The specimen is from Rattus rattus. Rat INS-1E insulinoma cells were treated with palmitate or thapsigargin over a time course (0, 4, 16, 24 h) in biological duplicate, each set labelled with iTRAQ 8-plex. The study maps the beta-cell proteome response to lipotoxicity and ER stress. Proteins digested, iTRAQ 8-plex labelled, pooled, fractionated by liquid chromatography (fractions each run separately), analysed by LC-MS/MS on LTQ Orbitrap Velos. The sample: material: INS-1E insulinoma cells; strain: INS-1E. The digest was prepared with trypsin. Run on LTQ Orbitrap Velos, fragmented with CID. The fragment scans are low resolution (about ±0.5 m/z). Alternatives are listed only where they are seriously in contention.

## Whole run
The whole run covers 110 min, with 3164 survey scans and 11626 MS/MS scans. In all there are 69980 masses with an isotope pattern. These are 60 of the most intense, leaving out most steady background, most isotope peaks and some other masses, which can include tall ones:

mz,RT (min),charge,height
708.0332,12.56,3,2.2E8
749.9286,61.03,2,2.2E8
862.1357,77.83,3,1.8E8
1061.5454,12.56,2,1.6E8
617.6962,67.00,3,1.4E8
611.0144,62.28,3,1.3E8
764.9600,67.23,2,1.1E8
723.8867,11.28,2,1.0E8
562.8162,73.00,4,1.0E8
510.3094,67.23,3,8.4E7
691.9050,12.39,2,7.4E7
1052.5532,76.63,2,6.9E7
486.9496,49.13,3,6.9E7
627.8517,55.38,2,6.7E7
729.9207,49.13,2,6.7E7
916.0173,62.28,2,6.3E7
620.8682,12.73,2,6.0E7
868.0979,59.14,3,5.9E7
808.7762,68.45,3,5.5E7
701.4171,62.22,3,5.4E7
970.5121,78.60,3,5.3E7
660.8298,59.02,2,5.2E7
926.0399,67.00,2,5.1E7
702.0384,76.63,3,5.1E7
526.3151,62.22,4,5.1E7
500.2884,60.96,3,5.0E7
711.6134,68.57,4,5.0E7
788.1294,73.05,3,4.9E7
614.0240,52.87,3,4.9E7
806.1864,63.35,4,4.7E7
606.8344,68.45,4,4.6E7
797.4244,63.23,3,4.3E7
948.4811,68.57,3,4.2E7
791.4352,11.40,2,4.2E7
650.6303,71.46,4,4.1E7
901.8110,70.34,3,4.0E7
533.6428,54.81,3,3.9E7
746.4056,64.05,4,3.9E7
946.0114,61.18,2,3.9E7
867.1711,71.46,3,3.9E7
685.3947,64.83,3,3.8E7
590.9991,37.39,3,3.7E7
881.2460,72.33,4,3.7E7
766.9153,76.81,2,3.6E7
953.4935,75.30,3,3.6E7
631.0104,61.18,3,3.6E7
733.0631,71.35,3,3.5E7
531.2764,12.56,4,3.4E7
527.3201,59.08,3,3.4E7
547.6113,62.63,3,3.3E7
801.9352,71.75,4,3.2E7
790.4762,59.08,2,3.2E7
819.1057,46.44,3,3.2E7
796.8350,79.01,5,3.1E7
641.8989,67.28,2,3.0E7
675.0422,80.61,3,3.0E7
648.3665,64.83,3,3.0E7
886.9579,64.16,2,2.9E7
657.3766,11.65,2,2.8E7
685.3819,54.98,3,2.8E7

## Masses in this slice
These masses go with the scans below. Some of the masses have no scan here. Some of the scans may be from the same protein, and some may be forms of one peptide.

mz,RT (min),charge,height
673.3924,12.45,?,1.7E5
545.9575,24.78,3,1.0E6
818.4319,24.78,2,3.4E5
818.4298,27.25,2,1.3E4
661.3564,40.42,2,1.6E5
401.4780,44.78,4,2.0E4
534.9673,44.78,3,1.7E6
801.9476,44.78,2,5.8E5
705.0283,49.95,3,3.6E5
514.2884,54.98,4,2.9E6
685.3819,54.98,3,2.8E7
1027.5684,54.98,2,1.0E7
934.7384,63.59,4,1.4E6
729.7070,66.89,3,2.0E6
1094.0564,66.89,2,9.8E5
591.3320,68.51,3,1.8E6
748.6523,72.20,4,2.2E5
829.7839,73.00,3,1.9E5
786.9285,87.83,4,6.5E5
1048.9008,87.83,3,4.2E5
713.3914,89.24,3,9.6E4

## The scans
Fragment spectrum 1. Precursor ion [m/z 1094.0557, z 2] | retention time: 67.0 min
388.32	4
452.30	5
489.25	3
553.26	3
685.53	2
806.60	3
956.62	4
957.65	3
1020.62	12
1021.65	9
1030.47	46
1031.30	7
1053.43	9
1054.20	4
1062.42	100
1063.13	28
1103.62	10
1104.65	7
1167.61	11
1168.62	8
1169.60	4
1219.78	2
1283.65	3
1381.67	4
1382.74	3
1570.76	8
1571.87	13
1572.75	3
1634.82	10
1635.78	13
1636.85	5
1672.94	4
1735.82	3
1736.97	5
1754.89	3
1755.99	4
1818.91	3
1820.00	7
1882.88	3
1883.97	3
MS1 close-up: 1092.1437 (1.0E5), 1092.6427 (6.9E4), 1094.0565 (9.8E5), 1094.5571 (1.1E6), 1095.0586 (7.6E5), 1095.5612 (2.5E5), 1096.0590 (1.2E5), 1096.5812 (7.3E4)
Fragment assignments:
| m/z | ion |
|---|---|
| 1167.61 | y10 |
| 1381.67 | y12 +VD |
| 1634.82 | y15 +PGV |
| 1735.82 | y16 +T |
| 452.30 | b1 +(+304.21)-M(+15.99) |
| 553.26 | b2 +T |
| 806.60 | b5 +PGV |
| 1020.62 | b7 +VD |
| 1883.97 | b15 |
| 1103.62 | b8-H2O |
| 1021.65 | b7 iso1 |
| 1104.65 | b8-H2O iso1 |
| 1168.62 | y10 iso1 |
| 1382.74 | y12 iso1 |
| 1635.78 | y15 iso1 |
Rank 1: (+304.21)-M(+15.99)TPGVVDTGLFINM(+15.99)AER
Posterior probability: 0.90
Source protein: Ribose-5-phosphate isomerase (Rpia, D4A7L6, Rattus norvegicus)

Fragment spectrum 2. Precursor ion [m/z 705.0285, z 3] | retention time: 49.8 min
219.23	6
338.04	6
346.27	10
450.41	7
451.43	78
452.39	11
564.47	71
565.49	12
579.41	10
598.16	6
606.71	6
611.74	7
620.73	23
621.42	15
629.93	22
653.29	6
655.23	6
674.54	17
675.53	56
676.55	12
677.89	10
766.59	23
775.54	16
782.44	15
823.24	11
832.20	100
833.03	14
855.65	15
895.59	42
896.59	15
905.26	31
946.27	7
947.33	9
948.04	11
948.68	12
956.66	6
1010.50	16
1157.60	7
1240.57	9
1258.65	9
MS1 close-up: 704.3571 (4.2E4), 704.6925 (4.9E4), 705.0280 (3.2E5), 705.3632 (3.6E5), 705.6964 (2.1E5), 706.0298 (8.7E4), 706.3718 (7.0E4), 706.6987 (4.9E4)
Fragment assignments:
| m/z | ion |
|---|---|
| 451.43 | y1 +K(+304.21) |
| 564.47 | y2 +L |
| 855.65 | y4 +YQ |
| 956.66 | y5 +T |
| 653.29 | b3 +(+304.21)-SNM(+15.99) |
| 782.44 | b4 +E |
| 895.59 | b5 +I |
| 1010.50 | b6 +D |
| 1157.60 | b7 +M(+15.99) |
| 579.41 | b7 2+ |
| 1258.65 | b8 +T |
| 629.93 | b8 2+ |
| 775.54 | b10 2+ +YQ |
| 832.20 | b11 2+ +L |
| 674.54 | y3-H2O |
| 675.53 | y3-NH3 |
| 1240.57 | b8-H2O |
| 766.59 | b10-H2O 2+ |
| 823.24 | b11-H2O 2+ |
| 452.39 | y1 iso1 |
| 565.49 | y2 iso1 |
| 676.55 | y3-NH3 iso1 |
| 896.59 | b5 iso1 |
Rank 1: (+304.21)-SNM(+15.99)EIDM(+15.99)TYQLK(+304.21)
Posterior probability: 0.99
Source protein: Rho-associated protein kinase 2 (Rock2, Q62868, Rattus norvegicus)

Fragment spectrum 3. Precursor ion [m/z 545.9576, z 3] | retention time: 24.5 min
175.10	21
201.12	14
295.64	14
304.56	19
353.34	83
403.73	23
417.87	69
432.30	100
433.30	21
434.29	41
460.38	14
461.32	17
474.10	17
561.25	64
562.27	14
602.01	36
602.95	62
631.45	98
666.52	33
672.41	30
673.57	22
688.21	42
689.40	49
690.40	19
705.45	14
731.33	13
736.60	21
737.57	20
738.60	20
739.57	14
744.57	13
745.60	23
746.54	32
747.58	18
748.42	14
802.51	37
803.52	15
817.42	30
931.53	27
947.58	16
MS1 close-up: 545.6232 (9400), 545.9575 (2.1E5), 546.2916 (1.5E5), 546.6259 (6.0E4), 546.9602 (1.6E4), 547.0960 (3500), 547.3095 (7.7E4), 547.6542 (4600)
Fragment assignments:
| m/z | ion |
|---|---|
| 175.10 | y1 +R |
| 432.30 | y4 +GLS |
| 561.25 | y5 +E |
| 689.40 | y6 +Q |
| 802.51 | y7 +L |
| 931.53 | y8 +E |
| 602.01 | y10 2+ +RD |
| 434.29 | b1 +(+304.21)-E |
| 295.64 | b2 2+ +R |
| 705.45 | b3 +D |
| 353.34 | b3 2+ |
| 417.87 | b4 2+ +E |
| 947.58 | b5 +L |
| 474.10 | b5 2+ |
| 602.95 | b7 2+ +QE |
| 631.45 | b8 2+ +G |
| 688.21 | b9 2+ +L |
| 731.33 | b10 2+ +S |
| 672.41 | y6-NH3 |
| 817.42 | b4-NH3 |
| 433.30 | y4 iso1 |
| 562.27 | y5 iso1 |
| 690.40 | y6 iso1 |
| 803.52 | y7 iso1 |
Rank 1: (+304.21)-ERDELQEGLSR
Posterior probability: 0.99
Source protein: Rab GTPase-binding effector protein 2 (Rabep2, Q62835, Rattus norvegicus)

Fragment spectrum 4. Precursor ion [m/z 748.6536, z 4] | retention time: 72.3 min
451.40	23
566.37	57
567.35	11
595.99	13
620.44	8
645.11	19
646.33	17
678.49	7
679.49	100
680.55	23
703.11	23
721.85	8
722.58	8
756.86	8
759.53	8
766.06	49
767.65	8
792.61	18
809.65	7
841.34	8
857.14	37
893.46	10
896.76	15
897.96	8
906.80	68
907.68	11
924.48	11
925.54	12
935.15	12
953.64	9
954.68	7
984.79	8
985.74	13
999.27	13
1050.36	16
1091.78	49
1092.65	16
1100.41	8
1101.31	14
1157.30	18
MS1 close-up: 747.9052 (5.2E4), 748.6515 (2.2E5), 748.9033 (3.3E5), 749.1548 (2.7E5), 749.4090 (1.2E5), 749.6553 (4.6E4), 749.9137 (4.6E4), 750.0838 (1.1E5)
Fragment assignments:
| m/z | ion |
|---|---|
| 451.40 | y1 +K(+304.21) |
| 566.37 | y2 +D |
| 679.49 | y3 +I |
| 893.46 | y5 +TI |
| 924.48 | y14 2+ |
| 984.79 | b6 |
| 857.14 | b12 2+ |
| 906.80 | b13 2+ +V |
| 935.15 | b14 2+ +G |
| 985.74 | b15 2+ +T |
| 1050.36 | b16 2+ +E |
| 1157.30 | b18 2+ +TI |
| 1091.78 | b17-H2O 2+ |
| 678.49 | a4 |
| 792.61 | y4 or b11 2+ |
| 567.35 | y2 iso1 |
| 680.55 | y3 iso1 |
Rank 1: (+304.21)-NSLSYDC(+57.02)IGRLEVGTETIIDK(+304.21)
Posterior probability: 0.99
Source protein: Hydroxymethylglutaryl-CoA synthase, cytoplasmic (Hmgcs1, P17425, Rattus norvegicus)

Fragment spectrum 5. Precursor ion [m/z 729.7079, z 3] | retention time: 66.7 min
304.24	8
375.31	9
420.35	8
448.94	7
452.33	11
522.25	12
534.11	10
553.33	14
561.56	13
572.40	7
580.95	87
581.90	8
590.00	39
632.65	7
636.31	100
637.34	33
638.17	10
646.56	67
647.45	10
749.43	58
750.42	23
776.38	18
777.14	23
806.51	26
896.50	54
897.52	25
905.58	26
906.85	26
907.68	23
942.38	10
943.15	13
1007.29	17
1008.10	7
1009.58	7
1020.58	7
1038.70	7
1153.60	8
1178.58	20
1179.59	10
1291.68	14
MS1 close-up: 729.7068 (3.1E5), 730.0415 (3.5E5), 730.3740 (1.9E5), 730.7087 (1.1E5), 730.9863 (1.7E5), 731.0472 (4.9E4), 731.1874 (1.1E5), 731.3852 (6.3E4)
Same neutral mass as scan 1, at another charge and at about the same time. The peaks in common include that scan's b1, b2, b5 and b7.
Fragment assignments:
| m/z | ion |
|---|---|
| 304.24 | y2 +ER |
| 375.31 | y3 +A |
| 522.25 | y4 +M(+15.99) |
| 636.31 | y5 +N |
| 749.43 | y6 +I |
| 896.50 | y7 +F |
| 448.94 | y7 2+ |
| 1009.58 | y8 +L |
| 534.11 | y9 2+ +G |
| 452.33 | b1 +(+304.21)-M(+15.99) |
| 553.33 | b2 +T |
| 806.51 | b5 +PGV |
| 905.58 | b6 +V |
| 1020.58 | b7 +D |
| 561.56 | b8 2+ +T |
| 1178.58 | b9 +G |
| 590.00 | b9 2+ |
| 1291.68 | b10 +L |
| 646.56 | b10 2+ |
| 776.38 | b12 2+ +FI |
| 906.85 | b14 2+ +NM(+15.99) |
| 942.38 | b15 2+ +A |
| 1007.29 | b16 2+ +E |
| 580.95 | b9-H2O 2+ |
| 637.34 | y5 iso1 |
| 750.42 | y6 iso1 |
| 897.52 | y7 iso1 |
| 1179.59 | b9 iso1 |
Rank 1: (+304.21)-M(+15.99)TPGVVDTGLFINM(+15.99)AER
Posterior probability: 0.99
Source protein: Ribose-5-phosphate isomerase (Rpia, D4A7L6, Rattus norvegicus)

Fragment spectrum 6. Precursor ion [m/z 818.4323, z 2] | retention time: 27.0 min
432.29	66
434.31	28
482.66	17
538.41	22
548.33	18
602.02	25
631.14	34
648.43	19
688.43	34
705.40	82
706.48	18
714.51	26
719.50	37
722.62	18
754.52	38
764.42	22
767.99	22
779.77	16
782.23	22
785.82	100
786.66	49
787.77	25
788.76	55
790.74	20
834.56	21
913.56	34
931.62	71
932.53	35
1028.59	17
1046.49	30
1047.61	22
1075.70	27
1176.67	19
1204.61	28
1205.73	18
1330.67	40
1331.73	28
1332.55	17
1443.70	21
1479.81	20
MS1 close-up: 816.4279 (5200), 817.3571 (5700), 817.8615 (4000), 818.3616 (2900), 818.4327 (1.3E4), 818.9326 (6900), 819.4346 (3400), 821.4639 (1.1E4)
The same neutral mass as scan 3, at another charge, but 2 min later. The peaks in common include scan 3's b1, b3, y4, y8 and y10 2+.
Fragment assignments:
| m/z | ion |
|---|---|
| 432.29 | y4 |
| 931.62 | y8 |
| 1046.49 | y9 +D |
| 602.02 | y10 2+ +R |
| 434.31 | b1 +(+304.21)-E |
| 705.40 | b3 +RD |
| 834.56 | b4 +E |
| 1075.70 | b6 +LQ |
| 538.41 | b6 2+ |
| 1204.61 | b7 +E |
| 1028.59 | y9-H2O |
| 688.43 | b3-NH3 |
| 1443.70 | b10-H2O |
| 1176.67 | a7 |
| 706.48 | b3 iso1 |
| 932.53 | y8 iso1 |
| 1047.61 | y9 iso1 |
| 1205.73 | b7 iso1 |
Rank 1: (+304.21)-ERDELQEGLSR
Posterior probability: 0.99
Source protein: Rab GTPase-binding effector protein 2 (Rabep2, Q62835, Rattus norvegicus)

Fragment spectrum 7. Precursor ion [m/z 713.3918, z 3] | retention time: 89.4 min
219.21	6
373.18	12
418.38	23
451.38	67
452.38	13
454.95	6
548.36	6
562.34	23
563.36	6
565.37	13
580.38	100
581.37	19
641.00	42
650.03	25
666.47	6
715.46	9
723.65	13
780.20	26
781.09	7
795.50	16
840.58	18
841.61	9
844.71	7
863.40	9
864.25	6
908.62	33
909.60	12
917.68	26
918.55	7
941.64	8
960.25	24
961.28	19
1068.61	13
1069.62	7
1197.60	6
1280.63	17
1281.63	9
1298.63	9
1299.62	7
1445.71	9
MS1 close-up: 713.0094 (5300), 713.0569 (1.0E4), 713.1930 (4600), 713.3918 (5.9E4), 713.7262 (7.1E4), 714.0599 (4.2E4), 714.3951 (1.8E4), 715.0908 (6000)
Fragment assignments:
| m/z | ion |
|---|---|
| 451.38 | y1 +K(+304.21) |
| 580.38 | y2 +E |
| 840.58 | y4 +FL |
| 941.64 | y5 +T |
| 418.38 | b1 +(+304.21)-I |
| 565.37 | b2 +F |
| 666.47 | b3 +T |
| 795.50 | b4 +E |
| 908.62 | b5 +L |
| 454.95 | b5 2+ |
| 1068.61 | b6 +C(+57.02) |
| 1197.60 | b7 +E |
| 1298.63 | b8 +T |
| 650.03 | b8 2+ |
| 1445.71 | b9 +F |
| 723.65 | b9 2+ |
| 780.20 | b10 2+ +L |
| 844.71 | b11 2+ +E |
| 562.34 | y2-H2O |
| 548.36 | b2-NH3 |
| 1280.63 | b8-H2O |
| 641.00 | b8-H2O 2+ |
| 452.38 | y1 iso1 |
| 581.37 | y2 iso1 |
| 841.61 | y4 iso1 |
| 909.60 | b5 iso1 |
| 1069.62 | b6 iso1 |
| 1281.63 | b8-H2O iso1 |
| 1299.62 | b8 iso1 |
Rank 1: (+304.21)-IFTELC(+57.02)ETFLEK(+304.21)
Posterior probability: 0.99
Source protein: Transportin 3 (Tnpo3, D4AAM0, Rattus norvegicus)

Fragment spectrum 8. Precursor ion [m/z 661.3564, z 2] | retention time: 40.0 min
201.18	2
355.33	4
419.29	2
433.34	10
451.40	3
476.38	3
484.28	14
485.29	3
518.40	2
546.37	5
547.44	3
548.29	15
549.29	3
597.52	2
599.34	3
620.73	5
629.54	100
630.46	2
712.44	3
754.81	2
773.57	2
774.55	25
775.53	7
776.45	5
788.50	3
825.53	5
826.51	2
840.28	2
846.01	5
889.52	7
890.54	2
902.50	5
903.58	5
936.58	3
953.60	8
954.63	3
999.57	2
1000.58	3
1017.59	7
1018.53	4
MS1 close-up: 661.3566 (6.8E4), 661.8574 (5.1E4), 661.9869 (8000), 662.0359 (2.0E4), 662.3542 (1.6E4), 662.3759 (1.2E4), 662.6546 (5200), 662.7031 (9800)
Fragment assignments:
| m/z | ion |
|---|---|
| 419.29 | y3 +M(+15.99)PR |
| 548.29 | y4 +E |
| 889.52 | y7 +LLD |
| 433.34 | b1 +(+304.21)-Q |
| 546.37 | b2 +L |
| 774.55 | b4 +LD |
| 903.58 | b5 +E |
| 518.40 | a2 |
| 549.29 | y4 iso1 |
| 775.53 | b4 iso1 |
| 890.54 | y7 iso1 |
Rank 1: (+304.21)-QLLDEM(+15.99)PR
Posterior probability: 0.95
Source protein: Bridging integrator 3 (Bin3, Q68FW8, Rattus norvegicus)

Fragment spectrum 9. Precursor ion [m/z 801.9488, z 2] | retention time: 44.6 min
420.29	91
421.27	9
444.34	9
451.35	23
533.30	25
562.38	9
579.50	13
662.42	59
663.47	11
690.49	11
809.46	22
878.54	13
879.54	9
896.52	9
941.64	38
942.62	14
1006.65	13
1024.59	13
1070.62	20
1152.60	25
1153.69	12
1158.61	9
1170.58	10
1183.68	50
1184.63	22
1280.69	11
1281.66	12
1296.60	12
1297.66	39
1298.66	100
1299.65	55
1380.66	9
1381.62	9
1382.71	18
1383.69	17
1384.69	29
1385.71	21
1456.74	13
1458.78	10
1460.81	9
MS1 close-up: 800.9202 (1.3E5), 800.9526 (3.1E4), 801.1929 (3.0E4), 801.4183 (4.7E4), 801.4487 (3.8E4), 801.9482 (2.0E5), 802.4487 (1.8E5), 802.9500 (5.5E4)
Fragment assignments:
| m/z | ion |
|---|---|
| 451.35 | y1 +K(+304.21) |
| 579.50 | y2 +Q |
| 941.64 | y5 +FSQ |
| 1070.62 | y6 +E |
| 1183.68 | y7 +L |
| 420.29 | b1 +(+304.21)-D |
| 533.30 | b2 +L |
| 662.42 | b3 +E |
| 809.46 | b4 +F |
| 896.52 | b5 +S |
| 1024.59 | b6 +Q |
| 1152.60 | b7 +Q |
| 562.38 | y2-NH3 |
| 690.49 | y3-NH3 |
| 878.54 | b5-H2O |
| 421.27 | b1 iso1 |
| 663.47 | b3 iso1 |
| 879.54 | b5-H2O iso1 |
| 942.62 | y5 iso1 |
| 1153.69 | b7 iso1 |
| 1184.63 | y7 iso1 |
Rank 1: (+304.21)-DLEFSQQK(+304.21)
Posterior probability: 0.99
Source protein: Splicing factor, arginine/serine-rich 14 (Predicted) (Sugp2, A6KA71, Rattus norvegicus)

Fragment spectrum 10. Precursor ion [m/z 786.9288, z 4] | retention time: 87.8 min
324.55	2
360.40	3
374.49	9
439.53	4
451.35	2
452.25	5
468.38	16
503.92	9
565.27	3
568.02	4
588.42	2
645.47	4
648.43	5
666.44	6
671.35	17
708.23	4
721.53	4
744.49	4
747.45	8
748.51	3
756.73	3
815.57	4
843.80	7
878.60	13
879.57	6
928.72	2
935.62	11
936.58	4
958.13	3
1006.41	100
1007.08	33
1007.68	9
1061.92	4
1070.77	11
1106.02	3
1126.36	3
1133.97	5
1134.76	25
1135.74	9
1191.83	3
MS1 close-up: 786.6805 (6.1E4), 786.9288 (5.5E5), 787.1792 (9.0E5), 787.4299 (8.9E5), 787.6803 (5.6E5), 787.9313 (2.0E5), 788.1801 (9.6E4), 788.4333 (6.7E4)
Fragment assignments:
| m/z | ion |
|---|---|
| 451.35 | y3 +LYR |
| 588.42 | y4 +H |
| 645.47 | y5 +G |
| 744.49 | y6 +V |
| 815.57 | y7 +A |
| 928.72 | y8 +L |
| 843.80 | y15 2+ |
| 1006.41 | y18 2+ +PDL |
| 671.35 | y18 3+ |
| 452.25 | b1 +(+304.21)-M(+15.99) |
| 565.27 | b2 +L |
| 666.44 | b3 +T |
| 878.60 | b5 +VL |
| 935.62 | b6 +G |
| 468.38 | b6 2+ |
| 503.92 | b7 2+ +A |
| 1134.76 | b8 +Q |
| 648.43 | b3-H2O |
| 747.45 | b4-H2O |
| 748.51 | b4-H2O iso1 |
| 879.57 | b5 iso1 |
| 936.58 | b6 iso1 |
| 1135.74 | b8 iso1 |
Rank 1: (+304.21)-M(+15.99)LTVLGAQPDLLSAEDLELAVGHLYR
Posterior probability: 0.99
Source protein: MMS19 nucleotide excision repair protein (Mms19, M0R6T4, Rattus norvegicus)

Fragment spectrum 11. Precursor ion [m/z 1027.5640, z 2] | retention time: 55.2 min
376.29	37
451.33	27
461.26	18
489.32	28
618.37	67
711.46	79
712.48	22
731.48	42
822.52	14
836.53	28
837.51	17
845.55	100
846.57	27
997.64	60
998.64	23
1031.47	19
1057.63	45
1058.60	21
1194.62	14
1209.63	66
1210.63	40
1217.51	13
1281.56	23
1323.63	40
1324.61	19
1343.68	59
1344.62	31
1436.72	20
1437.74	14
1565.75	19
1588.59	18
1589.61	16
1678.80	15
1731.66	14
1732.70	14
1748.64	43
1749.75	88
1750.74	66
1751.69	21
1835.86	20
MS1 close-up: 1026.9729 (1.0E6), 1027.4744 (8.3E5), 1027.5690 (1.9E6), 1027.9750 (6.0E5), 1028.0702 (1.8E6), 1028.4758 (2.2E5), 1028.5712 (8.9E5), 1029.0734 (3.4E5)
Fragment assignments:
| m/z | ion |
|---|---|
| 451.33 | y1 +K(+304.21) |
| 711.46 | y3 +PY |
| 997.64 | y6 +SAQ |
| 1209.63 | y8 +PD |
| 1323.63 | y9 +N |
| 1436.72 | y10 +I |
| 1565.75 | y11 +E |
| 1678.80 | y12 +I |
| 376.29 | b1 +(+304.21)-A |
| 489.32 | b2 +I |
| 618.37 | b3 +E |
| 731.48 | b4 +I |
| 845.55 | b5 +N |
| 1057.63 | b7 +PD |
| 1343.68 | b10 +SAQ |
| 822.52 | y4-NH3 |
| 461.26 | a2 |
| 712.48 | y3 iso1 |
| 846.57 | b5 iso1 |
| 998.64 | y6 iso1 |
| 1058.60 | b7 iso1 |
| 1210.63 | y8 iso1 |
| 1324.61 | y9 iso1 |
| 1344.62 | b10 iso1 |
| 1437.74 | y10 iso1 |
Rank 1: (+304.21)-AIEINPDSAQPYK(+304.21)
Posterior probability: 0.90
Source protein: Hsc70-interacting protein (St13, P50503, Rattus norvegicus)

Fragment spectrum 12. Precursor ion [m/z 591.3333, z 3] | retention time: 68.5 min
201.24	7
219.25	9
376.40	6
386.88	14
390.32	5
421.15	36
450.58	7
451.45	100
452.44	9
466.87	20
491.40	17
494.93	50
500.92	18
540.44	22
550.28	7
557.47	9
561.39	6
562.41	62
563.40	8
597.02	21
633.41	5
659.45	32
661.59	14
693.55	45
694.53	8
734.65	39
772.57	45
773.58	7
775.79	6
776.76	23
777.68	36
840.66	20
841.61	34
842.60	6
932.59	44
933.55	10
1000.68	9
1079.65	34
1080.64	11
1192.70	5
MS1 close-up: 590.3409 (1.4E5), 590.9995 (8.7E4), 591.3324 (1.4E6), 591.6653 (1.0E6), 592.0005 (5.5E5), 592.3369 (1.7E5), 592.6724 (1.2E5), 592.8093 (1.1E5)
Fragment assignments:
| m/z | ion |
|---|---|
| 451.45 | y1 +K(+304.21) |
| 693.55 | y3 +LE |
| 840.66 | y4 +F |
| 421.15 | y4 2+ |
| 1000.68 | y5 +C(+57.02) |
| 500.92 | y5 2+ |
| 557.47 | y6 2+ +L |
| 376.40 | b1 +(+304.21)-A |
| 491.40 | b2 +D |
| 659.45 | b4 +PA |
| 772.57 | b5 +L |
| 386.88 | b5 2+ |
| 932.59 | b6 +C(+57.02) |
| 466.87 | b6 2+ |
| 1079.65 | b7 +F |
| 540.44 | b7 2+ |
| 1192.70 | b8 +L |
| 597.02 | b8 2+ |
| 661.59 | b9 2+ +E |
| 562.41 | y2-H2O |
| 452.44 | y1 iso1 |
| 694.53 | y3 iso1 |
| 773.58 | b5 iso1 |
| 933.55 | b6 iso1 |
| 1080.64 | b7 iso1 |
Rank 1: (+304.21)-ADPALC(+57.02)FLEK(+304.21)
Posterior probability: 0.99
Source protein: Chromodomain-helicase-DNA-binding protein 8 (Chd8, Q9JIX5, Rattus norvegicus) (or a close relative)

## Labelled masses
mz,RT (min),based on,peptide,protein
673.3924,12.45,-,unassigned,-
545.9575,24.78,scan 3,(+304.21)-ERDELQEGLSR,Rabep2
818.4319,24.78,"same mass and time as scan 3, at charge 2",(+304.21)-ERDELQEGLSR,Rabep2
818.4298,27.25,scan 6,(+304.21)-ERDELQEGLSR,Rabep2
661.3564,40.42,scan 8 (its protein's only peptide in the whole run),(+304.21)-QLLDEM(+15.99)PR,Bin3 (rests on one peptide)
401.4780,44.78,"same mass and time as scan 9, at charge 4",(+304.21)-DLEFSQQK(+304.21),Sugp2
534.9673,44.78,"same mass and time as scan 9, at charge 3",(+304.21)-DLEFSQQK(+304.21),Sugp2
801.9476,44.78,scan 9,(+304.21)-DLEFSQQK(+304.21),Sugp2
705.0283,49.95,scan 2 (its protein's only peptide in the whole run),(+304.21)-SNM(+15.99)EIDM(+15.99)TYQLK(+304.21),Rock2 (rests on one peptide)
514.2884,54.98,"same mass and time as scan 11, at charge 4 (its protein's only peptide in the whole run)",(+304.21)-AIEINPDSAQPYK(+304.21),St13 (rests on one peptide)
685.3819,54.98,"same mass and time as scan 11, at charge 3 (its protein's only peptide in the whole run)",(+304.21)-AIEINPDSAQPYK(+304.21),St13 (rests on one peptide)
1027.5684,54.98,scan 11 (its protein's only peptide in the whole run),(+304.21)-AIEINPDSAQPYK(+304.21),St13 (rests on one peptide)
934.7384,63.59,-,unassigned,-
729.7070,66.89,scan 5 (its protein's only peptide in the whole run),(+304.21)-M(+15.99)TPGVVDTGLFINM(+15.99)AER,Rpia (rests on one peptide)
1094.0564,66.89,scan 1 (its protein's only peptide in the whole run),(+304.21)-M(+15.99)TPGVVDTGLFINM(+15.99)AER,Rpia (rests on one peptide)
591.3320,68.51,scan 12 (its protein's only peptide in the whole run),(+304.21)-ADPALC(+57.02)FLEK(+304.21),Chd8 (or a close relative) (rests on one peptide)
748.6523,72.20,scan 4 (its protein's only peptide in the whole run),(+304.21)-NSLSYDC(+57.02)IGRLEVGTETIIDK(+304.21),Hmgcs1 (rests on one peptide)
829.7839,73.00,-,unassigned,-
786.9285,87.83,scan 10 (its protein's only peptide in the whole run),(+304.21)-M(+15.99)LTVLGAQPDLLSAEDLELAVGHLYR,Mms19 (rests on one peptide)
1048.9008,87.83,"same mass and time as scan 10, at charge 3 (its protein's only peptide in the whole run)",(+304.21)-M(+15.99)LTVLGAQPDLLSAEDLELAVGHLYR,Mms19 (rests on one peptide)
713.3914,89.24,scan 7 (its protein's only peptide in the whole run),(+304.21)-IFTELC(+57.02)ETFLEK(+304.21),Tnpo3 (rests on one peptide)